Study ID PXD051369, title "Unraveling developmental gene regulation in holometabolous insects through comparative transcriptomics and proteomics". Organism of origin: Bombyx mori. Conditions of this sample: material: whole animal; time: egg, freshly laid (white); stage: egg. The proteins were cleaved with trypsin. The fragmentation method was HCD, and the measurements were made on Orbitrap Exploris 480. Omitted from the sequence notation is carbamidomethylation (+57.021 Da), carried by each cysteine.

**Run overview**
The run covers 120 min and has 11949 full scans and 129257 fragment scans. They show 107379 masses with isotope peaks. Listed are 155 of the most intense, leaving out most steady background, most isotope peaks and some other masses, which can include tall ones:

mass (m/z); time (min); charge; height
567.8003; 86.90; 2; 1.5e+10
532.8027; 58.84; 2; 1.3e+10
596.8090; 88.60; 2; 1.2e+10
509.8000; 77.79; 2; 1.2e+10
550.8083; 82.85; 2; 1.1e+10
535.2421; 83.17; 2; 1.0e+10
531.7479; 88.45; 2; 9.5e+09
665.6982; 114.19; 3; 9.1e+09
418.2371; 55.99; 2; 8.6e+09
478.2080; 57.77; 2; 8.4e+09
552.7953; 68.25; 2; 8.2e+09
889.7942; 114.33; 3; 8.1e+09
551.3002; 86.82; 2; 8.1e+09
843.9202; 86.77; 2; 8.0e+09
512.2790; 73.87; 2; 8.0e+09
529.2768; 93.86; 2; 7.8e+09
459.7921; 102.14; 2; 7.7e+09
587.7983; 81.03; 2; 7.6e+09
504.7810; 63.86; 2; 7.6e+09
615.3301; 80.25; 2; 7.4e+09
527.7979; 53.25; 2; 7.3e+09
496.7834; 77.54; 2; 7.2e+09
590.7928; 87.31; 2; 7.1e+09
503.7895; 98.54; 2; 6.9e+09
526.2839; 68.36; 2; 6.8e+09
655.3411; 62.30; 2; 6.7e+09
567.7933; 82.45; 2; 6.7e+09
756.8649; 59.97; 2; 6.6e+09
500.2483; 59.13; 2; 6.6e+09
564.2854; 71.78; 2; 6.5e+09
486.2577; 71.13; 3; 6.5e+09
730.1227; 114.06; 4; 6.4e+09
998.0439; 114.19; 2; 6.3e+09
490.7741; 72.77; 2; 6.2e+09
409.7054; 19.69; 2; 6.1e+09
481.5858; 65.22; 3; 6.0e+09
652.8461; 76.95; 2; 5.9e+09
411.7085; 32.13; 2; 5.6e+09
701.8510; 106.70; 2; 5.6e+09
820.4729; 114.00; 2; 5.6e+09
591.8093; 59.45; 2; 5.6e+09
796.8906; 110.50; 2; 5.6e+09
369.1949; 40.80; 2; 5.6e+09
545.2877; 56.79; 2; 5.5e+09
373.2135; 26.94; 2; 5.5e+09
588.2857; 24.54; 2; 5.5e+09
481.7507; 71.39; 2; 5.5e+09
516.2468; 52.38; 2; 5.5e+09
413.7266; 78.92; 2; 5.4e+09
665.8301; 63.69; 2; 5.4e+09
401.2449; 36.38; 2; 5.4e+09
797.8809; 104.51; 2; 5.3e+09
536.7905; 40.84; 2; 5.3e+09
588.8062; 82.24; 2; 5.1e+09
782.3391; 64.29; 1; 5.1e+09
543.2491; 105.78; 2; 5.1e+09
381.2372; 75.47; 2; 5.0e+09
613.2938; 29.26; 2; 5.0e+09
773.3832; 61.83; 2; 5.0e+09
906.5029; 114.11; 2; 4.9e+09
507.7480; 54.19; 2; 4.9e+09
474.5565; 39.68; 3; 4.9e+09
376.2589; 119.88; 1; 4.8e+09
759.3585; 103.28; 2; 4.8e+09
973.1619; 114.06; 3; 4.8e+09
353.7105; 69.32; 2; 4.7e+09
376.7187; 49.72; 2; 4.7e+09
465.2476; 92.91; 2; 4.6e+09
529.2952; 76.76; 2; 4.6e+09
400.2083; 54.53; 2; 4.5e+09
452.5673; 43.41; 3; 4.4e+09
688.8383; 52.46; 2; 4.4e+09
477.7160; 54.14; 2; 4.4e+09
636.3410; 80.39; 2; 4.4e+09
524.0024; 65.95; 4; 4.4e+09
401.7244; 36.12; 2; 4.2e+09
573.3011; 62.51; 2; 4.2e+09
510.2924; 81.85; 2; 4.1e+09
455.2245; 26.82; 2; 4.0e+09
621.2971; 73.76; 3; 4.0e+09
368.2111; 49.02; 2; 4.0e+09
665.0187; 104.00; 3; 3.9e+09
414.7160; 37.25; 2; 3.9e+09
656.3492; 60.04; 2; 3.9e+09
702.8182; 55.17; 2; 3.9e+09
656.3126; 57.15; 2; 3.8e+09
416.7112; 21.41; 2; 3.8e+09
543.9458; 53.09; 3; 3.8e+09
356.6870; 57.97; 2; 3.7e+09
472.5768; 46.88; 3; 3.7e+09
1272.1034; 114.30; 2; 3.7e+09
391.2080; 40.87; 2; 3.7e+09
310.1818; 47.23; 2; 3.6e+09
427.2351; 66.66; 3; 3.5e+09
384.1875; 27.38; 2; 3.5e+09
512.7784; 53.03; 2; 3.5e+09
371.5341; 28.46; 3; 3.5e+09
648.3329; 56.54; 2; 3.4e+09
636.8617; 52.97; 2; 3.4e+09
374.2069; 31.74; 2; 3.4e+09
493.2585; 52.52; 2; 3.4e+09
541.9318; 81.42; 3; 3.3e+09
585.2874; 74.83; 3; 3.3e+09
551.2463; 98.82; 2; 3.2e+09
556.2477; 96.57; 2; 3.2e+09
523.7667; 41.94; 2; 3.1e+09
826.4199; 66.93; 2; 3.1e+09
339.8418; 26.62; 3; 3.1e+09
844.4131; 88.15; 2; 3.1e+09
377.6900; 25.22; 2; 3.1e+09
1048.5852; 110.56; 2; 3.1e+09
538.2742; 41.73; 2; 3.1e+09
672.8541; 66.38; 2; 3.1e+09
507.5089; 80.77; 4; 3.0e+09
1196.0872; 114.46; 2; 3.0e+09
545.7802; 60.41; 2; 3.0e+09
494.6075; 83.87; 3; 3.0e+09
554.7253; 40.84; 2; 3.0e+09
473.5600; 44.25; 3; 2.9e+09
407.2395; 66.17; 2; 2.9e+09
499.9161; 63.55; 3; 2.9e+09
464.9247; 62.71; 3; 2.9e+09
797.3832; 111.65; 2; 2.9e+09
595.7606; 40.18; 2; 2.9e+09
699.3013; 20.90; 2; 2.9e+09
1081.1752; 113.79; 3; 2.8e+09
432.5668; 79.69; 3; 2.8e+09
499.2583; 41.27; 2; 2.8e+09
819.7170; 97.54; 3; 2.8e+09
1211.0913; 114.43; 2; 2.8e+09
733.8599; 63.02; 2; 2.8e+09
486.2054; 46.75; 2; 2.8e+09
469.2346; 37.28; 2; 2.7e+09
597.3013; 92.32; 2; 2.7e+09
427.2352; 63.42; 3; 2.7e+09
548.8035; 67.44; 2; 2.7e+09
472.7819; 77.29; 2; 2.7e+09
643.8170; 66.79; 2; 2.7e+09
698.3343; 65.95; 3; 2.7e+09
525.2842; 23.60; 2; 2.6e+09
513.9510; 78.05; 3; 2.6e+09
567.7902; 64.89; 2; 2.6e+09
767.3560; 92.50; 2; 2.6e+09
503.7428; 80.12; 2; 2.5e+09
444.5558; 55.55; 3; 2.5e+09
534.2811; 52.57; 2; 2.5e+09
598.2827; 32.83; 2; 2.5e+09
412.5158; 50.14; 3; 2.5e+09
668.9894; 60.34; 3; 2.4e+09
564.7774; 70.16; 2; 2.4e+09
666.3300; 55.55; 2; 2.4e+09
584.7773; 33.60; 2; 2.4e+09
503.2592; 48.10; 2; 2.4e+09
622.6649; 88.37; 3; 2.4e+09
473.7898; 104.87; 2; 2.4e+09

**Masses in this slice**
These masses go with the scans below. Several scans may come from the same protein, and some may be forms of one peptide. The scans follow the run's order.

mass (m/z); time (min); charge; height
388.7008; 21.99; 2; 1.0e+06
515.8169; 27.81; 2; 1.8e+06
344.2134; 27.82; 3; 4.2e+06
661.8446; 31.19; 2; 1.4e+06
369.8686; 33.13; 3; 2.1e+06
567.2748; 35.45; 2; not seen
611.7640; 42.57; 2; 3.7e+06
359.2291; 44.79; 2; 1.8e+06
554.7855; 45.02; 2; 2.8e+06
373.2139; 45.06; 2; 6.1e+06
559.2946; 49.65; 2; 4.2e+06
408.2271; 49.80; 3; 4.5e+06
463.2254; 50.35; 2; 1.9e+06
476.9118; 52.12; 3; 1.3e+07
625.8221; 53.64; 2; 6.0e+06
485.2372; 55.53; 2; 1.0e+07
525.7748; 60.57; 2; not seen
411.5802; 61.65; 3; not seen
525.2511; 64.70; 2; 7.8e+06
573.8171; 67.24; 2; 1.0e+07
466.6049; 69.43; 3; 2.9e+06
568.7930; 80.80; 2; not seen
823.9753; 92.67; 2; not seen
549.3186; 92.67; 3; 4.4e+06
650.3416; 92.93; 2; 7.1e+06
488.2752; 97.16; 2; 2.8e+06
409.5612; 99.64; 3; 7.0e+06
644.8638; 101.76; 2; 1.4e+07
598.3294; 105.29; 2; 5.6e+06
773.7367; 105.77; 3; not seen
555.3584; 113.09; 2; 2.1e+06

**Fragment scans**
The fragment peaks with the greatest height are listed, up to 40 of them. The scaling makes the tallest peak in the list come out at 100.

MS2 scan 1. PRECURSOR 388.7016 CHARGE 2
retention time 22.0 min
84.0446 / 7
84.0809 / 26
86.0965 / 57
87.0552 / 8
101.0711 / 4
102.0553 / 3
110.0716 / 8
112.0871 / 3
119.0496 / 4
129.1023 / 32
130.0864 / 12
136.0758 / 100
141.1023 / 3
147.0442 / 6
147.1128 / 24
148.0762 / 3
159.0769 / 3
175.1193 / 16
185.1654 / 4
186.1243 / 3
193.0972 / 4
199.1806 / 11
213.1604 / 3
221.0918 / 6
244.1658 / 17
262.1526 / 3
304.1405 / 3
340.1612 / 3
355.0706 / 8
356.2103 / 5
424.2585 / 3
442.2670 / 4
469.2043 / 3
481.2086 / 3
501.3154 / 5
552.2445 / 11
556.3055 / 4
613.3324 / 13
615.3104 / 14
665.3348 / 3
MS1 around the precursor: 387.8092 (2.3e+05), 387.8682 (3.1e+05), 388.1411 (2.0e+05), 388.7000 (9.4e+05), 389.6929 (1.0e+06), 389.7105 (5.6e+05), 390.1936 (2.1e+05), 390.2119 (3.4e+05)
Interpreted peaks: {"y(1) +K": 147.11, "y(2) +P": 244.17, "y(4) +PT": 442.27, "y(5) +N": 556.31, "y(6) +G": 613.33, "b(2) +YG": 221.09, "y(1)-H2O": 129.10, "y(1)-NH3": 130.09, "y(4)-H2O": 424.26, "a(2)": 193.10, "immonium K-NH3": 84.08, "immonium N": 87.06, "immonium Y": 136.08}
Best match: YGNPTPK
Posterior probability: 0.99
Other contenders: none in contention
From: Carboxylic ester hydrolase (A0A8R2AXK6)

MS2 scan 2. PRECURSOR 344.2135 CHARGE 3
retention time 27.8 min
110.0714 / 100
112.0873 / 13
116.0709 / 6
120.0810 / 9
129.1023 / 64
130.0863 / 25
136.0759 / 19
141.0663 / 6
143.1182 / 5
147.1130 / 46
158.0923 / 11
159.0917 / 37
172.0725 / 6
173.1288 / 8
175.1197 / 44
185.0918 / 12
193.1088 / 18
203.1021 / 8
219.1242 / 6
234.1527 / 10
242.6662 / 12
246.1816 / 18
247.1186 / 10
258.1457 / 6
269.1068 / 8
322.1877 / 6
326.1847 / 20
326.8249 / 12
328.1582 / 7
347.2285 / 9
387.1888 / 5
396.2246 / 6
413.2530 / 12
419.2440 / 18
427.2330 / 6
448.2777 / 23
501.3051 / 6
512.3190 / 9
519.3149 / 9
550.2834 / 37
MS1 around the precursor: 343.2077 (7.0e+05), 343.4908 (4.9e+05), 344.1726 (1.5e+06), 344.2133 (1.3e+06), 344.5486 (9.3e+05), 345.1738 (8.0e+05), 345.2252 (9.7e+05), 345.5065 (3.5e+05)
Interpreted peaks: {"y(1) +K": 147.11, "y(2) +V": 246.18, "y(3) +T": 347.23, "y(4) +T": 448.28, "y(5) +A": 519.31, "b(4)": 413.25, "b(5) +V": 512.32, "y(1)-H2O": 129.10, "y(1)-NH3": 130.09, "y(5)-H2O": 501.31, "b(4)-NH3": 396.22}
Best match: LKGNVATTVK
Posterior probability: 0.99
Other contenders: none in contention
From: Carboxylic ester hydrolase (A0A8R2AXK6)

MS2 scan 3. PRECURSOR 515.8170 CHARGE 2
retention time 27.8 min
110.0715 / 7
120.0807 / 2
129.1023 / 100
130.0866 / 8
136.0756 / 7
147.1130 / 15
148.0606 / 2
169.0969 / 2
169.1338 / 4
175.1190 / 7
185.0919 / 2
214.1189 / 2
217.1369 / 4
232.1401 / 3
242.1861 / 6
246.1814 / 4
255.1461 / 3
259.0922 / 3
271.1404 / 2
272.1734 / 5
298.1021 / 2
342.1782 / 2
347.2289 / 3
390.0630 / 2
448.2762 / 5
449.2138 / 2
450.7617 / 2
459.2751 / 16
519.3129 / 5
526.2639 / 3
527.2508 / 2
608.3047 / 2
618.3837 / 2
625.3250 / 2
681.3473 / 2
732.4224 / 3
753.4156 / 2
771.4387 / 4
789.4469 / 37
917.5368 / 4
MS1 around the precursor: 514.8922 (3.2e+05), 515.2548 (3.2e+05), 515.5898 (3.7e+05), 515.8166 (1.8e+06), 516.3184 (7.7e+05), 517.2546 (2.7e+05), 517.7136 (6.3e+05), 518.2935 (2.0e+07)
Same neutral mass as scan 2, in a different charge state and at about the same time. Shared peaks include that scan's y(1), y(2), y(3), y(4) and y(5).
Interpreted peaks: {"y(1) +K": 147.11, "y(2) +V": 246.18, "y(3) +T": 347.23, "y(4) +T": 448.28, "y(5) +A": 519.31, "y(6) +V": 618.38, "y(7) +N": 732.42, "y(8) +G": 789.45, "y(9) +K": 917.54, "y(9)(2+)": 459.28, "b(2) +LK": 242.19, "y(1)-H2O": 129.10, "y(1)-NH3": 130.09, "y(8)-H2O": 771.44, "y(9)-NH3(2+)": 450.76, "int(GNV)": 271.14, "int(GNVA)": 342.18}
Best match: LKGNVATTVK
Posterior probability: 0.99
Other contenders: none in contention
From: Carboxylic ester hydrolase (A0A8R2AXK6)

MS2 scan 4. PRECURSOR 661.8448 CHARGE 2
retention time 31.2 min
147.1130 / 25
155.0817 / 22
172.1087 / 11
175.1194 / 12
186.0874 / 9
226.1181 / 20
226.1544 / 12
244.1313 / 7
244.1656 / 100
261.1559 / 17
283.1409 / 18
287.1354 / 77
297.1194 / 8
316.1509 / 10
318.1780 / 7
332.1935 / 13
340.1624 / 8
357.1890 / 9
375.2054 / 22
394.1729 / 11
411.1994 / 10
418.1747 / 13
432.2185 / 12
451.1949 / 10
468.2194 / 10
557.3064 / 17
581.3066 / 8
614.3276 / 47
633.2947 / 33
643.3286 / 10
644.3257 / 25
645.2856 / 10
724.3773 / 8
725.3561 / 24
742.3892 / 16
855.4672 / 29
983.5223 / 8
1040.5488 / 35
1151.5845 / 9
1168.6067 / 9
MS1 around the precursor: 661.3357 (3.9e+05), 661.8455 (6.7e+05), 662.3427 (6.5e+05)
Interpreted peaks: {"y(1) +K": 147.11, "y(2) +N": 261.16, "y(3) +A": 332.19, "y(5) +PQ": 557.31, "y(6) +G": 614.33, "y(7) +Q": 742.39, "y(8) +I": 855.47, "y(9) +Q": 983.52, "y(10) +G": 1040.55, "y(11) +Q": 1168.61, "b(2) +GP": 155.08, "b(3) +Q": 283.14, "b(4) +G": 340.16, "b(5) +Q": 468.22, "b(6) +I": 581.31, "y(2)-NH3": 244.13, "y(7)-NH3": 725.36, "y(11)-NH3": 1151.58, "b(5)-NH3": 451.19, "int(QG)": 186.09, "int(PQ)": 226.12, "int(PQGQ)": 411.20}
Best match: GPQGQIQGPQANK
Posterior probability: 0.99
Other contenders: none in contention
From: Nuclear pore complex protein Nup154 (A0A8R2LXZ4)

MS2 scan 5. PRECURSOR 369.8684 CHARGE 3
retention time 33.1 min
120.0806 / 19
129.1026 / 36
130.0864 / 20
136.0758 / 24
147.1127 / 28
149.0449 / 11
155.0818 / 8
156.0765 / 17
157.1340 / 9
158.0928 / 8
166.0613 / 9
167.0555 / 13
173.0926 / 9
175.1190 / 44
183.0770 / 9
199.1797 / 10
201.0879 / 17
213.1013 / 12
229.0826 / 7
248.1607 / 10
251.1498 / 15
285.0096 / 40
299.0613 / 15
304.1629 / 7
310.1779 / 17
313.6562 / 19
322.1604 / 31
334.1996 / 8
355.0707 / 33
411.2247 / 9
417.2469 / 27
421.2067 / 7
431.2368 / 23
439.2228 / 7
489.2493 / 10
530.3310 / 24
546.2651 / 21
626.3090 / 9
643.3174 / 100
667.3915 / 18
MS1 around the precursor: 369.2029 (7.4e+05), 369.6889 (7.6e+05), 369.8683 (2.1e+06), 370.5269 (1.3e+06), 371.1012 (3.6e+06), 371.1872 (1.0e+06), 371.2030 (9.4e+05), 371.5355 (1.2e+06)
Interpreted peaks: {"y(1) +R": 175.12, "y(2) +E": 304.16, "y(3) +I": 417.25, "y(4) +L": 530.33, "y(5) +H": 667.39, "y(5)(2+)": 334.20, "y(1)-NH3": 158.09}
Best match: PNTQHLIER
Posterior probability: 0.99
Other contenders: none in contention
From: Nuclear pore complex protein Nup154 (A0A8R2LXZ4)

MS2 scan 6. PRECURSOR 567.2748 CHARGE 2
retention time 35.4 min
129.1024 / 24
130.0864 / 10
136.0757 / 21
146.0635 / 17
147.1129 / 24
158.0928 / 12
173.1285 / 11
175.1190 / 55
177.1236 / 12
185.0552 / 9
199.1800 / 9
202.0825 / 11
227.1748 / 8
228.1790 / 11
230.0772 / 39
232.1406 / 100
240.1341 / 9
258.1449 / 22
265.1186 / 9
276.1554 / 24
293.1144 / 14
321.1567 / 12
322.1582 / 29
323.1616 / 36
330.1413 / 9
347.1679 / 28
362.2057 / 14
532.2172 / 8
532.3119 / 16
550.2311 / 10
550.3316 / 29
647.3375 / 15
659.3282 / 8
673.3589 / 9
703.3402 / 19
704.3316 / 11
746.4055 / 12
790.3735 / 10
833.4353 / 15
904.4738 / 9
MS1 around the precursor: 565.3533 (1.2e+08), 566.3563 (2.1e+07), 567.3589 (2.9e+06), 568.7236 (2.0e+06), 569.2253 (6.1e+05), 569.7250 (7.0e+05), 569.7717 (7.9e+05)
Interpreted peaks: {"y(1) +K": 147.11, "y(3) +SQ": 362.21, "y(5) +GI": 532.31, "y(6) +D": 647.34, "y(7) +V": 746.41, "y(8) +S": 833.44, "y(9) +A": 904.47, "b(2) +DN": 230.08, "y(1)-H2O": 129.10, "y(1)-NH3": 130.09, "y(2)-NH3": 258.14, "a(2)": 202.08}
Best match: DNASVDGISQK
Posterior probability: 0.99
Other contenders: none in contention
From: Nuclear pore complex protein Nup154 (A0A8R2LXZ4)

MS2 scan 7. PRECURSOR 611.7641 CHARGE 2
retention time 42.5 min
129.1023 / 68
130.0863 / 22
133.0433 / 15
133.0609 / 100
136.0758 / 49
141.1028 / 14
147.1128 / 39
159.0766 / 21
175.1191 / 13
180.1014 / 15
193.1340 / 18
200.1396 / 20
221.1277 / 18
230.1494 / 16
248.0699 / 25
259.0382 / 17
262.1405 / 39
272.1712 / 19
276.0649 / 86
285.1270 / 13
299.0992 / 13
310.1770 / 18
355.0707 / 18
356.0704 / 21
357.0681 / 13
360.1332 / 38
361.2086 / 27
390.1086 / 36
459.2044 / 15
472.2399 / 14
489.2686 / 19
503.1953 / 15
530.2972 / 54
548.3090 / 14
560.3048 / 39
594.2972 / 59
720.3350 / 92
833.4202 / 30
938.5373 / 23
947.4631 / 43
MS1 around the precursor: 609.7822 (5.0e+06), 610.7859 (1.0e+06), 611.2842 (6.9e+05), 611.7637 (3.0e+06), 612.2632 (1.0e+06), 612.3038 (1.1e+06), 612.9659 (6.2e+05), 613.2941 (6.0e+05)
Interpreted peaks: {"y(1) +K": 147.11, "y(2) +D": 262.14, "y(3) +V": 361.21, "y(4) +Q": 489.27, "y(5) +A": 560.30, "y(6) +C": 720.34, "y(7) +I": 833.42, "y(8) +N": 947.46, "b(2) +DC": 276.06, "b(3) +N": 390.11, "b(4) +I": 503.20, "y(1)-H2O": 129.10, "y(1)-NH3": 130.09, "y(4)-NH3": 472.24, "a(2)": 248.07, "int(CAQ)": 360.13, "int(NICA)": 459.20, "immonium C(cam)": 133.04}
Best match: DCNICAQVDK
Posterior probability: 0.99
Other contenders: none in contention
From: Carboxylic ester hydrolase (A0A8R2AXK6)

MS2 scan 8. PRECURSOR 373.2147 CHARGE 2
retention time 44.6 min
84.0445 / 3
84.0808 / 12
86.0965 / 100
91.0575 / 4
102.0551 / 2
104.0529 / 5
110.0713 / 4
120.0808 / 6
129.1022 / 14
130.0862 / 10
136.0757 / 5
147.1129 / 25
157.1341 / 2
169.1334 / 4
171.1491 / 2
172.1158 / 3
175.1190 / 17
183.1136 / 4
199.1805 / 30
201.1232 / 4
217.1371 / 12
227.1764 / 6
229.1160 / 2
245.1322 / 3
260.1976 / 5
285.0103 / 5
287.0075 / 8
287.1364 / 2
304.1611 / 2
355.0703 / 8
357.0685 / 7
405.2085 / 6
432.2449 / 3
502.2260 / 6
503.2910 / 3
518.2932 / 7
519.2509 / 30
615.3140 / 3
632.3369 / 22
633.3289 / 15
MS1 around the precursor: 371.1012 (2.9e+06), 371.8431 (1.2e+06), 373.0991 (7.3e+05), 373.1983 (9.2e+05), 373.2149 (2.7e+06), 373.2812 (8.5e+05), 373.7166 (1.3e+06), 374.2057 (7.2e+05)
Interpreted peaks: {"y(1) +K": 147.11, "y(6)": 632.34, "b(2) +IS": 201.12, "y(1)-H2O": 129.10, "y(1)-NH3": 130.09, "y(6)-NH3": 615.31, "b(2)-H2O": 183.11, "immonium K-NH3": 84.08, "immonium L/I": 86.10}
Best match: ISNINGK
Posterior probability: 0.45
Other contenders: none in contention

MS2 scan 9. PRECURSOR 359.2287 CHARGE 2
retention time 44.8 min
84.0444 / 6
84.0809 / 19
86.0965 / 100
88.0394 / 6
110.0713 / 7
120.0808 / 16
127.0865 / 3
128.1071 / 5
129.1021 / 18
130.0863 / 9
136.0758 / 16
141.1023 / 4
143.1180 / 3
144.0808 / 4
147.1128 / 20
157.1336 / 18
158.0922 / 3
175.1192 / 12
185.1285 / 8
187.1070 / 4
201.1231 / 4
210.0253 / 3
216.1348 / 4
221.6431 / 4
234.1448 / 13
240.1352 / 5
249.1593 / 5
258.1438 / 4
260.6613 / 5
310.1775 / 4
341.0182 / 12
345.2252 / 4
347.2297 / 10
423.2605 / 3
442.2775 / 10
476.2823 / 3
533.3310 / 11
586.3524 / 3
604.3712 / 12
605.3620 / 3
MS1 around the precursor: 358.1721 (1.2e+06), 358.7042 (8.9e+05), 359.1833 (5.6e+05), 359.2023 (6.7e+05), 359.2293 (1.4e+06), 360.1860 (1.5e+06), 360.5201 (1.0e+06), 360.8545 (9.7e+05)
Interpreted peaks: {"y(1) +K": 147.11, "y(2) +S": 234.14, "y(3) +L": 347.23, "y(5) +SV": 533.33, "y(6) +A": 604.37, "b(2) +LA": 185.13, "y(1)-H2O": 129.10, "y(1)-NH3": 130.09, "y(2)-H2O": 216.13, "y(6)-H2O": 586.35, "a(2)": 157.13, "int(SV)": 187.11, "int(LS)": 201.12, "int(ASV-H2O)": 240.14, "int(ASV)": 258.14, "immonium K-NH3": 84.08, "immonium L/I": 86.10}
Best match: LASVLSK
Posterior probability: 0.98
Other contenders: none in contention
From: Nuclear pore complex protein Nup154 (A0A8R2LXZ4)

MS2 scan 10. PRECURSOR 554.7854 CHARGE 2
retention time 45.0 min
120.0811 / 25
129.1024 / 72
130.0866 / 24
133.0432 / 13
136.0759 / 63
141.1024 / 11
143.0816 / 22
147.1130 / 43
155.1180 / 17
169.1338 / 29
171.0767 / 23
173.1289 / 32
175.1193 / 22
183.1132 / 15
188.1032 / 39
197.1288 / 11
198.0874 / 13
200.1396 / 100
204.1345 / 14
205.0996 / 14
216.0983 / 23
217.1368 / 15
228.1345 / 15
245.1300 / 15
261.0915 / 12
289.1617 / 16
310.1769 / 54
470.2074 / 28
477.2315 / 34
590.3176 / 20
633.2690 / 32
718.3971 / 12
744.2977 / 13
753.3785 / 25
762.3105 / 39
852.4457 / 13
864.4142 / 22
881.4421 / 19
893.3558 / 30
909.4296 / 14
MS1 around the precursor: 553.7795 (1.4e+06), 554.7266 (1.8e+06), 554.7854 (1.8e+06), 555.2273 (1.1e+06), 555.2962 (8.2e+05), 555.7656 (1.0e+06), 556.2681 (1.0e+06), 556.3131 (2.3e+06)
Interpreted peaks: {"y(1) +K": 147.11, "y(4) +SNE": 477.23, "y(5) +I": 590.32, "y(6) +Y": 753.38, "y(7) +Q": 881.44, "b(2) +NI": 228.13, "y(1)-H2O": 129.10, "y(1)-NH3": 130.09, "y(7)-NH3": 864.41, "a(2)": 200.14, "immonium Y": 136.08}
Best match: NIQYISNEK
Posterior probability: 0.99
Other contenders: none in contention
From: Transmembrane protein 53 (A0A8R2AN80)
Likely interfering peptide: NTMEYCYK, charge 2, m/z 554.73; its peaks: b(2) 216.10, y(2) 310.18, y(3) 470.21, y(4) 633.27, y(5) 762.31, y(6) 893.36

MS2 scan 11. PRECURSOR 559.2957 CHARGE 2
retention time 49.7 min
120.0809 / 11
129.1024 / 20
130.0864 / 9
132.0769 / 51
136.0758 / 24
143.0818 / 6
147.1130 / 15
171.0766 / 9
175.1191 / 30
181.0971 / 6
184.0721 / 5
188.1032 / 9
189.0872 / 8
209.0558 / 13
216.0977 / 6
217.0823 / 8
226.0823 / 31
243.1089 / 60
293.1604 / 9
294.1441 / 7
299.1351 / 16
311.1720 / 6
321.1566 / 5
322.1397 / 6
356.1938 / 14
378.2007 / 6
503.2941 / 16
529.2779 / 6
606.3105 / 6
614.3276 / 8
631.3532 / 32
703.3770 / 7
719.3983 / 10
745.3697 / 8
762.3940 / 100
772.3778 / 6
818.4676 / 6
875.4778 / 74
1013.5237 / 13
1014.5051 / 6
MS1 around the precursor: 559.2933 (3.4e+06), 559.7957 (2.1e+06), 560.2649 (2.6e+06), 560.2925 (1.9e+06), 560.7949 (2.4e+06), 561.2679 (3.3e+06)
Interpreted peaks: {"y(1) +R": 175.12, "y(4) +NTL": 503.29, "y(5) +Q": 631.35, "y(6) +M": 762.39, "y(7) +I": 875.48, "b(2) +NQ": 243.11, "b(3) +I": 356.19, "y(5)-NH3": 614.33, "y(6)-NH3": 745.37, "b(2)-NH3": 226.08, "int(NT-CO)": 188.10, "int(NT)": 216.10}
Best match: NQIMQNTLR
Posterior probability: 0.99
Other contenders: none in contention
From: Transmembrane protein 53 (A0A8R2AN80)

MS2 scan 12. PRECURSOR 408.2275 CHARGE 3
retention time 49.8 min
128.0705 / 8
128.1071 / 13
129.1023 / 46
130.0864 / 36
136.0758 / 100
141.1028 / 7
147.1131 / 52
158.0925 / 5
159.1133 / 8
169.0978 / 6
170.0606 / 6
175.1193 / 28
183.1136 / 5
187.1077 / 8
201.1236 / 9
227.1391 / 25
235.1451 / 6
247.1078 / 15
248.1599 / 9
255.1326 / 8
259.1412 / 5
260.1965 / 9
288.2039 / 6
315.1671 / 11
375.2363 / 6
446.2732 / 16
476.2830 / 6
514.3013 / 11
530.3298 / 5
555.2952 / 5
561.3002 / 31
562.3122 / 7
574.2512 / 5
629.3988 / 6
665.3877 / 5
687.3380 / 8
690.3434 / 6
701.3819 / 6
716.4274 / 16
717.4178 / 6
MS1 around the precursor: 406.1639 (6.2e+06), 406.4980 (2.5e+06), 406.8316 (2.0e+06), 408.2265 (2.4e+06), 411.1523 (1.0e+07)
Interpreted peaks: {"y(1) +K": 147.11, "y(2) +L": 260.20, "y(5) +LEY": 665.39, "y(9)(2+)": 555.30, "y(1)-H2O": 129.10, "y(1)-NH3": 130.09, "a(2)": 201.12, "immonium Y": 136.08}
Best match: LDSNKLEYLK
Posterior probability: 0.80
Other contenders: none in contention
From: Ig-like domain-containing protein (A0A8R2M0S3), if the peptide is right

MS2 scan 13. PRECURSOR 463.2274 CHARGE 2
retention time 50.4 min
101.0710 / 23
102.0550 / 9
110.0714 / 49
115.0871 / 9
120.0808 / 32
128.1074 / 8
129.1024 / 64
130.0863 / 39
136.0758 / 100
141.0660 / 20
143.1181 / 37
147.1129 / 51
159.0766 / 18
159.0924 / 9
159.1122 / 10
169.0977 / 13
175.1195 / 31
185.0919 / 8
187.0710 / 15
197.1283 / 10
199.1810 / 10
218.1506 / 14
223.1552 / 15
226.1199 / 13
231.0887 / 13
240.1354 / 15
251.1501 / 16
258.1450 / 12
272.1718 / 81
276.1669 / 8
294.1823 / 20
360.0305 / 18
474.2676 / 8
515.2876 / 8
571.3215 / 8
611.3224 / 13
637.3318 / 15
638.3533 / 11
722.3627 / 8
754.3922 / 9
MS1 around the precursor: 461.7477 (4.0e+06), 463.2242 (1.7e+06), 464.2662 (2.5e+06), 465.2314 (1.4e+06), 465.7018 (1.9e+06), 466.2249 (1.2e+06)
Interpreted peaks: {"y(1) +K": 147.11, "y(2) +F": 294.18, "y(5) +SMV": 611.32, "b(2) +AD": 187.07, "y(1)-H2O": 129.10, "y(1)-NH3": 130.09, "y(6)-NH3": 722.36, "a(2)": 159.08, "immonium Q": 101.07, "immonium F": 120.08}
Best match: ADQSMVFK
Posterior probability: 0.99
Other contenders: none in contention
From: Nuclear pore complex protein Nup154 (A0A8R2LXZ4)

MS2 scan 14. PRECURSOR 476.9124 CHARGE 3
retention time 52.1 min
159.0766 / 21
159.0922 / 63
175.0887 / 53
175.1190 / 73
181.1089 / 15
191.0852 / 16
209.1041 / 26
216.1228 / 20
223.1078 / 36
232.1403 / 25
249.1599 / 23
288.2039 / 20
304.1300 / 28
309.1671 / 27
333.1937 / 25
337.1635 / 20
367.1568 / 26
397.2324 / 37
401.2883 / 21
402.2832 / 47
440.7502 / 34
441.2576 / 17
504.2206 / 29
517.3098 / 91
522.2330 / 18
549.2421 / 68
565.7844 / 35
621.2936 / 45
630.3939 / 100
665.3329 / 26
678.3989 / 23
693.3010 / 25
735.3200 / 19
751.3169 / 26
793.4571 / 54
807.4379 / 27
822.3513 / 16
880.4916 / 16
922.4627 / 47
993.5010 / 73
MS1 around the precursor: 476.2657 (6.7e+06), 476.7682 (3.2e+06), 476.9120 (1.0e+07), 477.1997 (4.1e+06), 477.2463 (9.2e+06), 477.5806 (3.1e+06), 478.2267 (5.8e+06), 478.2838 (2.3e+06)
Interpreted peaks: {"y(1) +R": 175.12, "y(2) +L": 288.20, "y(3) +I": 401.29, "y(6) +GGY": 678.40, "y(7) +E": 807.44, "y(8) +D": 922.46, "y(9) +A": 993.50, "y(10)(2+) +H": 565.78, "y(13)(2+) +GAA": 665.33, "int(GAAH)": 337.16}
Best match: VGAAHADEGGYILR
Posterior probability: 0.99
Other contenders: none in contention
From: Carboxylic ester hydrolase (A0A8R2AXK6)

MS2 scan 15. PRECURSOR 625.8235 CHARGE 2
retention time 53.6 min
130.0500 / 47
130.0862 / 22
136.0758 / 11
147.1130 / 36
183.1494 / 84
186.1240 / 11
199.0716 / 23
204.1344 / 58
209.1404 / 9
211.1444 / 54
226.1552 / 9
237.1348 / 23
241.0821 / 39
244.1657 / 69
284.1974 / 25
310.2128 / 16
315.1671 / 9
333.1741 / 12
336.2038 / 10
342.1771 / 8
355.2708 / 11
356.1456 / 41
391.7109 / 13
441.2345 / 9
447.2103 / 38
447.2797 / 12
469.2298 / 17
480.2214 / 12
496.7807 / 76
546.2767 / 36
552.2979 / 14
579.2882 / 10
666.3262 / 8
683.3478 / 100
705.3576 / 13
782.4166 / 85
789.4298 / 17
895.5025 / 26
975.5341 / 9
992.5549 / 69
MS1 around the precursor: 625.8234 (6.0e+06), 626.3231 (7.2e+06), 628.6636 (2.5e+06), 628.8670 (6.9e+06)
Interpreted peaks: {"y(1) +K": 147.11, "y(2) +G": 204.13, "y(3) +E": 333.17, "y(6) +HVN": 683.35, "y(6)(2+)": 342.18, "y(7) +V": 782.42, "y(7)(2+)": 391.71, "y(8) +I": 895.50, "y(9) +P": 992.55, "y(9)(2+)": 496.78, "b(1) +(ac)-S": 130.05, "b(3) +EP": 356.15, "b(4) +I": 469.23, "b(6) +VH": 705.36, "y(1)-NH3": 130.09, "y(2)-H2O": 186.12, "y(3)-H2O": 315.17, "y(6)-NH3": 666.33, "y(9)-NH3": 975.53, "y(10)-H2O(2+)": 552.30, "b(2)-H2O": 241.08, "a(4)": 441.23, "int(PI-CO)": 183.15, "int(VH-CO)": 209.14, "int(PI)": 211.14, "int(VH)": 237.13, "int(PIV)": 310.21, "int(VHV)": 336.20, "int(HVNE)": 480.22}
Best match: (ac)-SEPIVHVNEGK
Posterior probability: 0.99
Other contenders: none in contention
From: Carboxylic ester hydrolase (A0A8R2AXK6)

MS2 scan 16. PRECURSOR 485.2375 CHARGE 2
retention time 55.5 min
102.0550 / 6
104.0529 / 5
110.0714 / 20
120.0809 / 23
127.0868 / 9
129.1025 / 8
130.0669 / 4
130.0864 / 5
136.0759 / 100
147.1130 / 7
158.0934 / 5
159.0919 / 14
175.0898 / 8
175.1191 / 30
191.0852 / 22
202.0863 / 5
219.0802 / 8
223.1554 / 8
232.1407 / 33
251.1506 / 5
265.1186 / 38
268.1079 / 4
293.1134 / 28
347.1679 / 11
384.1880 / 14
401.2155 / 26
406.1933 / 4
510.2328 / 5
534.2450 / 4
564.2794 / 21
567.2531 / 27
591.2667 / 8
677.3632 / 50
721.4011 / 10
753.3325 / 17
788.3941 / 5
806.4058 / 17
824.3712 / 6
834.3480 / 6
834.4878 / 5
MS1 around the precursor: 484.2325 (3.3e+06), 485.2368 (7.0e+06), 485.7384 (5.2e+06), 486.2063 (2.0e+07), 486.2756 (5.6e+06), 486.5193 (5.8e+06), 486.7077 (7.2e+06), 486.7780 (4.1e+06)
Interpreted peaks: {"y(1) +R": 175.12, "y(3) +PE": 401.22, "y(4) +Y": 564.28, "y(5) +L": 677.36, "y(6) +E": 806.41, "b(2) +YE": 293.11, "b(3) +L": 406.19, "y(1)-NH3": 158.09, "y(3)-NH3": 384.19, "y(6)-H2O": 788.39, "a(2)": 265.12, "immonium E": 102.06, "immonium Y": 136.08}
Best match: YELYPER
Posterior probability: 0.99
Other contenders: none in contention
From: Carboxylic ester hydrolase (A0A8R2AXK6)

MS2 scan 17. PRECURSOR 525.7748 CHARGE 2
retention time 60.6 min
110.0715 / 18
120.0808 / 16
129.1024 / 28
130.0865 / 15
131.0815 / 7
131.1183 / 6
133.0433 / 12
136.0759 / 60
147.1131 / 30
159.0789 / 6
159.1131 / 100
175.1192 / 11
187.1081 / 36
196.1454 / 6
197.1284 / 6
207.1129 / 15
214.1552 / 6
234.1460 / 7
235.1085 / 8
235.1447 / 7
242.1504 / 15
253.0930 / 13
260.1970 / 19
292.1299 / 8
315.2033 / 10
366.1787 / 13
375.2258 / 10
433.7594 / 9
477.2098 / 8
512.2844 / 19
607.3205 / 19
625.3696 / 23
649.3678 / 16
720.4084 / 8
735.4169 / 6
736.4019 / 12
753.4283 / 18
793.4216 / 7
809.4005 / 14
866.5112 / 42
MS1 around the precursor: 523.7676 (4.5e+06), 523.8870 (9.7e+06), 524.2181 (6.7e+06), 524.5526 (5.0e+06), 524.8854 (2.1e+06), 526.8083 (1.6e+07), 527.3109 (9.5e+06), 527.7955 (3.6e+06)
Interpreted peaks: {"y(1) +R": 175.12, "y(5)": 649.37, "y(6) +C": 809.40, "b(2) +QL": 242.15, "a(2)": 214.16, "immonium C(cam)": 133.04, "immonium Y": 136.08}
Best match: QLCPTLYR
Posterior probability: 0.90
Other contenders: none in contention
From: Nuclear pore complex protein Nup154 (A0A8R2LXZ4)

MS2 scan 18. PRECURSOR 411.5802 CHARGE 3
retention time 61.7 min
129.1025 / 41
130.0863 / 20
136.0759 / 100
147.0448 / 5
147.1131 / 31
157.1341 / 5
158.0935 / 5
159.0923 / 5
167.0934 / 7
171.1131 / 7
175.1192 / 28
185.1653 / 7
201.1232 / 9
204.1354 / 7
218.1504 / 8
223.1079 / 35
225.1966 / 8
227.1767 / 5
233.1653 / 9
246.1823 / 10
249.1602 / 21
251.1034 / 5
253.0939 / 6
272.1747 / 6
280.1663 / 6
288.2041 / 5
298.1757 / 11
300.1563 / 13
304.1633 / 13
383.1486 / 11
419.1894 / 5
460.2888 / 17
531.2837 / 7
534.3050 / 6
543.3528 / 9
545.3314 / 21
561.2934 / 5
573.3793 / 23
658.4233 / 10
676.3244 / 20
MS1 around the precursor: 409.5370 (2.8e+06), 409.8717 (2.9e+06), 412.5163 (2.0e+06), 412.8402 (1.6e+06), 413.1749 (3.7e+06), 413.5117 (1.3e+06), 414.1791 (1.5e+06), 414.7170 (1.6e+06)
Interpreted peaks: {"y(1) +K": 147.11, "y(2) +V": 246.18, "y(5) +PTV": 543.35, "y(5)(2+)": 272.17, "y(1)-H2O": 129.10, "y(1)-NH3": 130.09}
Best match: KFVESVPTVVK
Posterior probability: 0.60
Other contenders: none in contention
From: 60S ribosomal protein L7/l12 (733111, Q1HPZ7), if the peptide is right

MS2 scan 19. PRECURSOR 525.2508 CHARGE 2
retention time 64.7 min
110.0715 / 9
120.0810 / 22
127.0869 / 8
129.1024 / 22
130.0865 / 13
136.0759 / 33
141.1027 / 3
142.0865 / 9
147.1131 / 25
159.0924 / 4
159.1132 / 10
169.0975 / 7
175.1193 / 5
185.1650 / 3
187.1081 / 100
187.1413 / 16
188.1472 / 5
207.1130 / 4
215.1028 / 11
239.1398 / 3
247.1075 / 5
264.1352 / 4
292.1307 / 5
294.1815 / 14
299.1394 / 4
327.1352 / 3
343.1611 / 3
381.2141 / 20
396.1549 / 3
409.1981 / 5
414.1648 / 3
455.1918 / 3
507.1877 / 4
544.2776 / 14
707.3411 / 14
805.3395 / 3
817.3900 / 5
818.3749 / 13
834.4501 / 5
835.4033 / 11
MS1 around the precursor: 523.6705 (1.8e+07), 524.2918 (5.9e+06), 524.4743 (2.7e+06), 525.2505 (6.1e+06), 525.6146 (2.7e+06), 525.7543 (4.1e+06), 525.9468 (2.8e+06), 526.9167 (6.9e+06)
Interpreted peaks: {"y(1) +K": 147.11, "y(2) +F": 294.18, "y(3) +S": 381.21, "y(4) +Y": 544.28, "y(5) +Y": 707.34, "y(6) +Q": 835.40, "b(2) +DV": 215.10, "b(3) +Q": 343.16, "y(1)-H2O": 129.10, "y(1)-NH3": 130.09, "y(6)-H2O": 817.39, "y(6)-NH3": 818.37, "y(6)-H2O(2+)": 409.20, "a(2)": 187.11, "int(QY-CO)": 264.14, "int(QY)": 292.13, "int(YY-CO)": 299.14, "int(YY)": 327.14, "int(YYS-H2O)": 396.15, "int(YYS)": 414.16, "int(QYY)": 455.19, "immonium F": 120.08, "immonium Y": 136.08}
Best match: DVQYYSFK
Posterior probability: 0.99
Other contenders: none in contention
From: Carboxylic ester hydrolase (A0A8R2AXK6)

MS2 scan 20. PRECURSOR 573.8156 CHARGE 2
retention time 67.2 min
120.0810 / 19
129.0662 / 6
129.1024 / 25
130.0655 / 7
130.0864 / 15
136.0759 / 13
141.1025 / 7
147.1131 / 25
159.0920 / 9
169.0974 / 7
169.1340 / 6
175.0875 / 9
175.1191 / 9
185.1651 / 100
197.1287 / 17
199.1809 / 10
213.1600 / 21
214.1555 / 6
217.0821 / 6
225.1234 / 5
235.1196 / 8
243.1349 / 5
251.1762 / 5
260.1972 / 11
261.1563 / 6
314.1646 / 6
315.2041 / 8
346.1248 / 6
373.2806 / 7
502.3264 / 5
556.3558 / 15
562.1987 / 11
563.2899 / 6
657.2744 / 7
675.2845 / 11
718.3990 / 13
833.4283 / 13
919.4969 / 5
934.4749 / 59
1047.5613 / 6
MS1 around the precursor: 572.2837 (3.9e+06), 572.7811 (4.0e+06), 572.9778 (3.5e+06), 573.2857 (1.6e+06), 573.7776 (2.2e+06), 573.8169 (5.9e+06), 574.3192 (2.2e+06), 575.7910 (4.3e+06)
Interpreted peaks: {"y(1) +K": 147.11, "y(2) +L": 260.20, "y(3) +L": 373.28, "y(4) +E": 502.33, "y(6) +SE": 718.40, "y(7) +D": 833.43, "y(8) +T": 934.47, "y(9) +I": 1047.56, "b(2) +VI": 213.16, "y(1)-H2O": 129.10, "y(1)-NH3": 130.09, "a(2)": 185.17, "int(TD)": 217.08, "int(EL-H2O)": 225.12, "int(EL)": 243.13, "int(SEE)": 346.12}
Best match: VITDSEELLK
Posterior probability: 0.99
Other contenders: none in contention
From: Carboxylic ester hydrolase (A0A8R2AXK6)

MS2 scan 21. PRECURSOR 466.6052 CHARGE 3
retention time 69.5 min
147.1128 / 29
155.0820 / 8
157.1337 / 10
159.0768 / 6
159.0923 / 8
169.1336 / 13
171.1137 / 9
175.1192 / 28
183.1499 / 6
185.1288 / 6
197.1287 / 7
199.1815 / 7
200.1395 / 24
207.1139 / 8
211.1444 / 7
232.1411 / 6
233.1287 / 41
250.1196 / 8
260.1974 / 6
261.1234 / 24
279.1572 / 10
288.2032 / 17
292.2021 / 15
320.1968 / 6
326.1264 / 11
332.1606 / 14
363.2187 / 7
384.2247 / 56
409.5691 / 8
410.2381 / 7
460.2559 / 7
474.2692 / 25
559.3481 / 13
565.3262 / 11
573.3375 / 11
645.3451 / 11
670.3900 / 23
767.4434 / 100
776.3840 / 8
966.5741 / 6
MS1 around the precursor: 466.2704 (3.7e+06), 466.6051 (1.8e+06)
Interpreted peaks: {"y(1) +R": 175.12, "y(2) +L": 288.20, "y(4) +GE": 474.27, "y(5) +V": 573.34, "y(6) +P": 670.39, "y(7) +P": 767.44, "y(7)(2+)": 384.22, "y(9) +AK": 966.57, "y(10)(2+) +Y": 565.33, "y(11)(3+) +P": 409.57, "b(2) +GI": 171.11, "int(PV-CO)": 169.13, "int(IP-CO)": 183.15, "int(PV)": 197.13, "int(AK)": 200.14, "int(IP)": 211.14, "int(PY-CO)": 233.13, "int(PY)": 261.12, "int(PYA)": 332.16, "int(PYAK)": 460.26}
Best match: GIPYAKPPVGELR selected as M+1
Posterior probability: 0.99
Other contenders: none in contention
From: Carboxylic ester hydrolase (A0A8R2AXK6)

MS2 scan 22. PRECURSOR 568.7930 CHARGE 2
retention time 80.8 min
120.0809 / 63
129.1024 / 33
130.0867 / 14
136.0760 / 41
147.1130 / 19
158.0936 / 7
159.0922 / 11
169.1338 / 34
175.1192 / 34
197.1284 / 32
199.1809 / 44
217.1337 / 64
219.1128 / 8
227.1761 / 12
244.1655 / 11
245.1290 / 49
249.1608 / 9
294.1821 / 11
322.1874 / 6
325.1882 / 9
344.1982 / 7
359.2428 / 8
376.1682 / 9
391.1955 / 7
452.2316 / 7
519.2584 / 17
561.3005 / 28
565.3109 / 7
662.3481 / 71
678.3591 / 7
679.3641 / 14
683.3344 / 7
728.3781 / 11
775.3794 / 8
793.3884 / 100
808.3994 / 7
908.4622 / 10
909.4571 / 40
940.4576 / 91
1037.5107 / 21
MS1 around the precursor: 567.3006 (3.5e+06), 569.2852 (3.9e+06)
Interpreted peaks: {"y(1) +R": 175.12, "y(3) +SE": 391.20, "y(5) +GL": 561.30, "y(6) +T": 662.35, "y(7) +M": 793.39, "y(8) +F": 940.46, "y(9) +P": 1037.51, "y(9)(2+)": 519.26, "b(2) +VP": 197.13, "b(3) +F": 344.20, "y(1)-NH3": 158.09, "y(7)-H2O": 775.38, "b(7)-H2O": 728.38, "a(2)": 169.13, "int(PF-CO)": 217.13, "int(PF)": 245.13, "int(PFM)": 376.17, "immonium F": 120.08}
Best match: VPFMTGLSER
Posterior probability: 0.99
Other contenders: none in contention
From: Carboxylic ester hydrolase (A0A8R2AXK6)

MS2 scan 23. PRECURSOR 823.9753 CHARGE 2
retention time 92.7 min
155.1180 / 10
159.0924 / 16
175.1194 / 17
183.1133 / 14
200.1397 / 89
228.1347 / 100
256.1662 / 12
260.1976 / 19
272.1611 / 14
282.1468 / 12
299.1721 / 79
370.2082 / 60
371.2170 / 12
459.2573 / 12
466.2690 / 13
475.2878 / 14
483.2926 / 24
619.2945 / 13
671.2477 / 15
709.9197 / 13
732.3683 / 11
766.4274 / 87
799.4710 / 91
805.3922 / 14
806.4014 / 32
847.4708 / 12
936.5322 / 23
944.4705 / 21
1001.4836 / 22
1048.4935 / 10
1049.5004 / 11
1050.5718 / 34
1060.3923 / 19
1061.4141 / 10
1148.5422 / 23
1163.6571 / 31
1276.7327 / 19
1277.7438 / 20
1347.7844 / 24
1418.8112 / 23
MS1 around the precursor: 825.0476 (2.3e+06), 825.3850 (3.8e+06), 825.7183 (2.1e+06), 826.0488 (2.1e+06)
Interpreted peaks: {"y(2) +LK": 260.20, "y(4) +SQ": 475.29, "y(7) +PNL": 799.47, "y(8) +H": 936.53, "y(9) +N": 1050.57, "y(10) +L": 1163.66, "y(11) +L": 1276.73, "y(12) +A": 1347.78, "y(13) +A": 1418.81, "y(13)(2+)": 709.92, "b(2) +NL": 228.13, "b(3) +A": 299.17, "b(4) +A": 370.21, "b(5) +L": 483.29, "b(8) +LNH": 847.47, "b(3)-NH3": 282.15, "b(5)-NH3": 466.27, "a(2)": 200.14, "int(LAA)": 256.17, "y(11) isotope": 1277.74}
Best match: NLAALLNHPNLSQLK selected as M+1
Posterior probability: 0.99
Other contenders: none in contention
From: Nuclear pore complex protein Nup154 (A0A8R2LXZ4)

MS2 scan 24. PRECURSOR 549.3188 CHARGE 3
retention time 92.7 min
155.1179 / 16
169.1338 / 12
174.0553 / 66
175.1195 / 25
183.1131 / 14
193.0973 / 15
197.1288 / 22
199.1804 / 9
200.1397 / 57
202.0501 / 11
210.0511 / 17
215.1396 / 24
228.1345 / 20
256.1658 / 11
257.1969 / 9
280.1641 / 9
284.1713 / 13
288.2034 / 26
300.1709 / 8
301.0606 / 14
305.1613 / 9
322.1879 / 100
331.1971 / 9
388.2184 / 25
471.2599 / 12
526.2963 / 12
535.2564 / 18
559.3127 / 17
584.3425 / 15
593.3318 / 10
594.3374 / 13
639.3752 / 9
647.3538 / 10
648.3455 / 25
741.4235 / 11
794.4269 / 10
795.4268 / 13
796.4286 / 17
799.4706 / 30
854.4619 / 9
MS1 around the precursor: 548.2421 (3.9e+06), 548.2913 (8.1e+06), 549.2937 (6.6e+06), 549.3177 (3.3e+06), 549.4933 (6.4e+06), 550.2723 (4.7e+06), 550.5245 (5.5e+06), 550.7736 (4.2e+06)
Interpreted peaks: {"y(7)": 799.47, "b(2) +NL": 228.13, "b(14)-H2O(2+)": 741.42, "a(2)": 200.14}
Best match: NLAALLNHPNLSQLK
Posterior probability: 0.60
Other contenders: none in contention
From: Nuclear pore complex protein Nup154 (A0A8R2LXZ4), if the peptide is right

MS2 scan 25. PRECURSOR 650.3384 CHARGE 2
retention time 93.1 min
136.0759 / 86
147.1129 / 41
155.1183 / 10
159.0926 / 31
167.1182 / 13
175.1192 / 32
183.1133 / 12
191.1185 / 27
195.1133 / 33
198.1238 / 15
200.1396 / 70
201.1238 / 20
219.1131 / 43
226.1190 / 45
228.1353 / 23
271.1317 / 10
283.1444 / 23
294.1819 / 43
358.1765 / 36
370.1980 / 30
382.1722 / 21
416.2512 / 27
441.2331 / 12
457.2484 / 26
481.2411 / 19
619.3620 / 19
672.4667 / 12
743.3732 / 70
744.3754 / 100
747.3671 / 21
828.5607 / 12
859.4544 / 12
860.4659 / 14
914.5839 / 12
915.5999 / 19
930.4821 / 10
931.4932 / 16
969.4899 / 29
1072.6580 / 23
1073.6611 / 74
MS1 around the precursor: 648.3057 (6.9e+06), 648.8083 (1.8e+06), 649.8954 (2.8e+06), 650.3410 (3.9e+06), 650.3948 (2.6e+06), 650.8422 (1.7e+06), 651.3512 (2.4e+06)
Interpreted peaks: {"y(1) +K": 147.11, "y(6)": 743.37, "b(2) +FA": 219.11, "a(2)": 191.12, "immonium W": 159.09}
Best match: FAIPQPPESWK
Posterior probability: 0.90
Other contenders: none in contention
From: Carboxylic ester hydrolase (A0A8R2AXK6)

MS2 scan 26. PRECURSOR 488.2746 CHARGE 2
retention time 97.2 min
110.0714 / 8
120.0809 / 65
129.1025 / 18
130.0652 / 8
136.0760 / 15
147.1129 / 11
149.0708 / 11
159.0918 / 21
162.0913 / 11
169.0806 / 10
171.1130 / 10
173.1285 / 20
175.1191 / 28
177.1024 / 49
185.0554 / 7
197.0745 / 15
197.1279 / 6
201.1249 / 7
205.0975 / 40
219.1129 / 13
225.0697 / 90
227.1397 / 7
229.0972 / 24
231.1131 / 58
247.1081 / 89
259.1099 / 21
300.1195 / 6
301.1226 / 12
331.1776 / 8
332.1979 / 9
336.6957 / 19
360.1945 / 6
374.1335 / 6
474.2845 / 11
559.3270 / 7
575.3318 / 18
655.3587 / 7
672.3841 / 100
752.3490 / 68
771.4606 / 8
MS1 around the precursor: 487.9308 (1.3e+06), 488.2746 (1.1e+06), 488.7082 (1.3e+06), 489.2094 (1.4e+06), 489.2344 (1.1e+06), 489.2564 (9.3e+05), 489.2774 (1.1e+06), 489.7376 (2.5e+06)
Interpreted peaks: {"y(1) +R": 175.12, "y(3) +WL": 474.28, "y(4) +T": 575.33, "y(5) +P": 672.38, "y(5)(2+)": 336.70, "b(2) +GF": 205.10, "y(5)-NH3": 655.36, "a(2)": 177.10, "immonium F": 120.08, "immonium W": 159.09}
Best match: GFVPTWLR
Posterior probability: 0.99
Other contenders: none in contention
From: Mitochondrial uncoupling protein Bmcp (101743508, A0A8R2G903)

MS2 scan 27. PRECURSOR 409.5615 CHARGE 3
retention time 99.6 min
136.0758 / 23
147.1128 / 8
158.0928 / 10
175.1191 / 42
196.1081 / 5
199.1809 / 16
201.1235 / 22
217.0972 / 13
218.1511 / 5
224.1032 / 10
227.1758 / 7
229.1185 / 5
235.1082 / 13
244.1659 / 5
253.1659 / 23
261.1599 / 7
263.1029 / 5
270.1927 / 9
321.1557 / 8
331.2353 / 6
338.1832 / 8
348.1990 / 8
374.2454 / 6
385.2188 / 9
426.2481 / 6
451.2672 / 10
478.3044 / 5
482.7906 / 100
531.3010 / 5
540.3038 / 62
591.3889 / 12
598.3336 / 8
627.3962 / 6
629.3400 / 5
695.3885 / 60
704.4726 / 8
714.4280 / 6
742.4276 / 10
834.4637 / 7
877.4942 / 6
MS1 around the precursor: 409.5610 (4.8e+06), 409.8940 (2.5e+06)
Interpreted peaks: {"y(1) +R": 175.12, "y(2) +Y": 338.18, "y(3) +L": 451.27, "y(4) +F": 598.33, "y(5) +P": 695.39, "y(5)(2+)": 348.20, "y(6)(2+) +R": 426.25, "y(7)(2+) +L": 482.79, "y(8)(2+) +D": 540.30, "b(2) +FD": 263.10, "b(5) +LRP": 629.34, "y(1)-NH3": 158.09, "y(2)-NH3": 321.16, "y(6)-NH3": 834.46, "y(8)-H2O(2+)": 531.30, "a(2)": 235.11, "int(DL-CO)": 201.12, "int(DL)": 229.12, "int(FL)": 261.16, "int(LR)": 270.19, "int(DLR)": 385.22, "immonium Y": 136.08}
Best match: FDLRPFLYR
Posterior probability: 0.99
Other contenders: none in contention
From: Glutamine-dependent NAD(+) synthetase (A0A8R1WL10)
Likely interfering peptide: ILLFLAK, charge 2, m/z 409.28; its peaks: y(1) 147.11, y(2) 218.15, b(2) 227.18, y(3) 331.24, y(4) 478.30, y(5) 591.39, y(6) 704.47

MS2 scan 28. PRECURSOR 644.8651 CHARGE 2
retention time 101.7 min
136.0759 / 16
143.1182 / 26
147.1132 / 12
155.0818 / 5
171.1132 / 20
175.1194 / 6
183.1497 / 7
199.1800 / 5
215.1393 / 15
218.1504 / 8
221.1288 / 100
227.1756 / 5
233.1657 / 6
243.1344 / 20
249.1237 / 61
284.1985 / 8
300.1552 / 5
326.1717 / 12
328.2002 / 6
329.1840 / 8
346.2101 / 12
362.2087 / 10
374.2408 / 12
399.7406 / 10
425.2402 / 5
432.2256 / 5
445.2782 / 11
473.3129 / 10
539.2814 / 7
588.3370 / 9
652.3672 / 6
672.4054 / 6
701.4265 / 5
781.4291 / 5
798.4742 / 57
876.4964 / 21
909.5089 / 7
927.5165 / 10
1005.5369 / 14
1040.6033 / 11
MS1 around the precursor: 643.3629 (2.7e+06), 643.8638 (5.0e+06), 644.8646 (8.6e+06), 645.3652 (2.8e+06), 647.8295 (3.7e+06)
Interpreted peaks: {"y(1) +K": 147.11, "y(2) +A": 218.15, "y(3) +Q": 346.21, "y(4) +V": 445.28, "y(6) +NL": 672.41, "y(8) +GF": 876.50, "y(9) +E": 1005.54, "b(2) +GL": 171.11, "b(3) +L": 284.20, "y(3)-H2O": 328.20, "y(3)-NH3": 329.18, "a(2)": 143.12, "int(LEG)": 300.16, "int(GFNL)": 432.23}
Best match: GLLEGFNLVQAK
Posterior probability: 0.99
Other contenders: none in contention
From: 60S ribosomal protein L7/l12 (733111, Q1HPZ7)

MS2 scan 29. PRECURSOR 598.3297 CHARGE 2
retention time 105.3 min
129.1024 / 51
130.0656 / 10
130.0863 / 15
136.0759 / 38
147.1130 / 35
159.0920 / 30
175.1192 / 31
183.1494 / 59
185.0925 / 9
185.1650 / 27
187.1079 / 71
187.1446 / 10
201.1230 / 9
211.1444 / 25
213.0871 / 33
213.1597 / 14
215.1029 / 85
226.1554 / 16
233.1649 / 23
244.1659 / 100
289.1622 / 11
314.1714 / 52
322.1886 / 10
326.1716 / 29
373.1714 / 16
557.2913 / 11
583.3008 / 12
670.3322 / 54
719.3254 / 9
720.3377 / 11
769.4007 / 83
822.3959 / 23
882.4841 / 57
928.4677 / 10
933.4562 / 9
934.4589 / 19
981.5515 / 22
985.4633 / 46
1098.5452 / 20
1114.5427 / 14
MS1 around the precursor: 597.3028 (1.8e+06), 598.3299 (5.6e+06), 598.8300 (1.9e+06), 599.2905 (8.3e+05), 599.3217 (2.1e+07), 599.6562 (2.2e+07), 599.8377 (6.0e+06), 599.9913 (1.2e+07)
Interpreted peaks: {"y(1) +R": 175.12, "y(2) +F": 322.19, "y(4) +FN": 583.30, "y(5) +S": 670.33, "y(6) +V": 769.40, "y(7) +I": 882.48, "y(8) +V": 981.55, "b(2) +DV": 215.10, "b(3) +V": 314.17, "a(2)": 187.11}
Best match: DVVIVSFNFR
Posterior probability: 0.99
Other contenders: none in contention
From: Carboxylic ester hydrolase (A0A8R2AXK6)

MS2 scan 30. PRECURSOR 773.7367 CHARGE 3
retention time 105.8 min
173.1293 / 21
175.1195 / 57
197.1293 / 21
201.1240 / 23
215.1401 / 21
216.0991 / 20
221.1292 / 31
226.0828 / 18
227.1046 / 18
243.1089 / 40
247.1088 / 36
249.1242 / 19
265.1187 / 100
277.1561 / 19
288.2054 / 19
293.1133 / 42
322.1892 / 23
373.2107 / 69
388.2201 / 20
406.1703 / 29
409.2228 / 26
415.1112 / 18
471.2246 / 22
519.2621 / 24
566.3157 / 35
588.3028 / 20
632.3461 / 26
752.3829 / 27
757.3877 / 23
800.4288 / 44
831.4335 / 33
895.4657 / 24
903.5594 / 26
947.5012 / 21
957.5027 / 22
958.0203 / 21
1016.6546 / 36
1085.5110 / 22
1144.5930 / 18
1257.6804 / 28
Interpreted peaks: {"y(3) +PEK": 373.21, "y(5) +SQ": 588.30, "y(11)": 1144.59, "y(12) +L": 1257.68, "y(18)(2+)": 957.50, "b(2) +EY": 293.11, "a(2)": 265.12, "int(ASG)": 216.10, "int(AHL)": 322.19}
Best match: EYLTALYAHLDASGLISQPEK
Posterior probability: 0.85
Other contenders: none in contention
From: Transmembrane protein 53 (A0A8R2AN80)

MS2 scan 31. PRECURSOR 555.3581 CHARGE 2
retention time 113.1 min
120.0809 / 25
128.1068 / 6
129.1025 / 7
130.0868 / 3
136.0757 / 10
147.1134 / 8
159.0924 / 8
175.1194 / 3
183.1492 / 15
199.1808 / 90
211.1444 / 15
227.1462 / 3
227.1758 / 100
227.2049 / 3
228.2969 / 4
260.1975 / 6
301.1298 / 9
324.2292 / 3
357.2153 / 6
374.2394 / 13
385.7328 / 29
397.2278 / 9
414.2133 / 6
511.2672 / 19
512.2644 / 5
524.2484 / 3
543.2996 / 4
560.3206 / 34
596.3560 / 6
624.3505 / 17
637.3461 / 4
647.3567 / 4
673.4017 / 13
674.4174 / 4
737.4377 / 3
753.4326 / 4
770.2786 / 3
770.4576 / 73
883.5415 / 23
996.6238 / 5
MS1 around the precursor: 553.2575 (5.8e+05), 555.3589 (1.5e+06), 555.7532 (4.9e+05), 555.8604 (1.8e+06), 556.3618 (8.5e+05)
Interpreted peaks: {"y(1) +K": 147.11, "y(2) +L": 260.20, "y(3) +N": 374.24, "y(4) +W": 560.32, "y(5) +I": 673.40, "y(6) +P": 770.46, "y(6)(2+)": 385.73, "y(7) +L": 883.54, "y(8) +L": 996.62, "b(2) +IL": 227.18, "y(1)-H2O": 129.10, "y(1)-NH3": 130.09, "y(3)-NH3": 357.22, "y(6)-NH3": 753.43, "a(2)": 199.18, "int(LP-CO)": 183.15, "int(LP)": 211.14, "int(WN)": 301.13, "int(LLP)": 324.23, "int(IWN)": 414.21, "int(PIWN)": 511.27, "int(PIWNL)": 624.35, "immonium W": 159.09}
Best match: ILLPIWNLK
Posterior probability: 0.99
Other contenders: none in contention
From: Nuclear pore complex protein Nup154 (A0A8R2LXZ4)

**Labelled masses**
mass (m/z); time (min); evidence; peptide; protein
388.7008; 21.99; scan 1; YGNPTPK; Carboxylic ester hydrolase (A0A8R2AXK6)
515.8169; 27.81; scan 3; LKGNVATTVK; Carboxylic ester hydrolase (A0A8R2AXK6)
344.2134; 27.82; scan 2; LKGNVATTVK; Carboxylic ester hydrolase (A0A8R2AXK6)
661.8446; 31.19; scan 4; GPQGQIQGPQANK; Nuclear pore complex protein Nup154 (A0A8R2LXZ4)
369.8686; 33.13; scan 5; PNTQHLIER; Nuclear pore complex protein Nup154 (A0A8R2LXZ4)
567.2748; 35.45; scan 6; DNASVDGISQK; Nuclear pore complex protein Nup154 (A0A8R2LXZ4)
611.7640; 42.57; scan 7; DCNICAQVDK; Carboxylic ester hydrolase (A0A8R2AXK6)
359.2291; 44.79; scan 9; LASVLSK; Nuclear pore complex protein Nup154 (A0A8R2LXZ4)
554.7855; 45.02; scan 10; NIQYISNEK; Transmembrane protein 53 (A0A8R2AN80)
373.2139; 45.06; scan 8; ISNINGK (only a guess); -
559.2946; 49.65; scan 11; NQIMQNTLR; Transmembrane protein 53 (A0A8R2AN80)
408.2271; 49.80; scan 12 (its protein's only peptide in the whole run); LDSNKLEYLK (uncertain); Ig-like domain-containing protein (A0A8R2M0S3), if the peptide is right (rests on one peptide)
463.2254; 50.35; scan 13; ADQSMVFK; Nuclear pore complex protein Nup154 (A0A8R2LXZ4)
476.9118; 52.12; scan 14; VGAAHADEGGYILR; Carboxylic ester hydrolase (A0A8R2AXK6)
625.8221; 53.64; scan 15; (ac)-SEPIVHVNEGK; Carboxylic ester hydrolase (A0A8R2AXK6)
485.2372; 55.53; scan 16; YELYPER; Carboxylic ester hydrolase (A0A8R2AXK6)
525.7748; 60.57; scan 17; QLCPTLYR; Nuclear pore complex protein Nup154 (A0A8R2LXZ4)
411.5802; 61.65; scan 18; KFVESVPTVVK (uncertain); 60S ribosomal protein L7/l12 (Q1HPZ7), if the peptide is right
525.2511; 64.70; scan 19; DVQYYSFK; Carboxylic ester hydrolase (A0A8R2AXK6)
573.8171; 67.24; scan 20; VITDSEELLK; Carboxylic ester hydrolase (A0A8R2AXK6)
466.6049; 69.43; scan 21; GIPYAKPPVGELR selected as M+1; Carboxylic ester hydrolase (A0A8R2AXK6)
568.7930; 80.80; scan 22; VPFMTGLSER; Carboxylic ester hydrolase (A0A8R2AXK6)
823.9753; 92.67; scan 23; NLAALLNHPNLSQLK selected as M+1; Nuclear pore complex protein Nup154 (A0A8R2LXZ4)
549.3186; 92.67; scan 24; NLAALLNHPNLSQLK (uncertain); Nuclear pore complex protein Nup154 (A0A8R2LXZ4), if the peptide is right
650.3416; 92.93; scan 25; FAIPQPPESWK; Carboxylic ester hydrolase (A0A8R2AXK6)
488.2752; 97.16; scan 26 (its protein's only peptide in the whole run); GFVPTWLR; Mitochondrial uncoupling protein Bmcp (A0A8R2G903) (rests on one peptide)
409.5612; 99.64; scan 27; FDLRPFLYR; Glutamine-dependent NAD(+) synthetase (A0A8R1WL10)
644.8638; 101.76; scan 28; GLLEGFNLVQAK; 60S ribosomal protein L7/l12 (Q1HPZ7)
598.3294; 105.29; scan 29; DVVIVSFNFR; Carboxylic ester hydrolase (A0A8R2AXK6)
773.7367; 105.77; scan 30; EYLTALYAHLDASGLISQPEK; Transmembrane protein 53 (A0A8R2AN80)
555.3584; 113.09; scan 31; ILLPIWNLK; Nuclear pore complex protein Nup154 (A0A8R2LXZ4)

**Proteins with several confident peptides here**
- Scans 1, 2, 3, 7, 14, 15, 16, 19, 20, 21, 22, 25 and 29: 12 peptides of Carboxylic ester hydrolase (A0A8R2AXK6). These scans cover residues 2-54, 62-71, 131-140, 245-254, 315-324, 434-447, 476-482 and 512-518 of its 533 residues.
- Scans 4, 5, 6, 9, 13, 17, 23 and 31: 8 peptides of Nuclear pore complex protein Nup154 (A0A8R2LXZ4). These scans cover residues 50-64, 583-595, 668-676, 798-808, 811-818, 1192-1198, 1231-1238 and 1319-1327 of its 1339 residues. Scan 24 may belong here too.
- Scans 10, 11 and 30: 3 peptides of Transmembrane protein 53 (A0A8R2AN80). These scans cover residues 54-62, 206-214 and 298-318 of its 325 residues.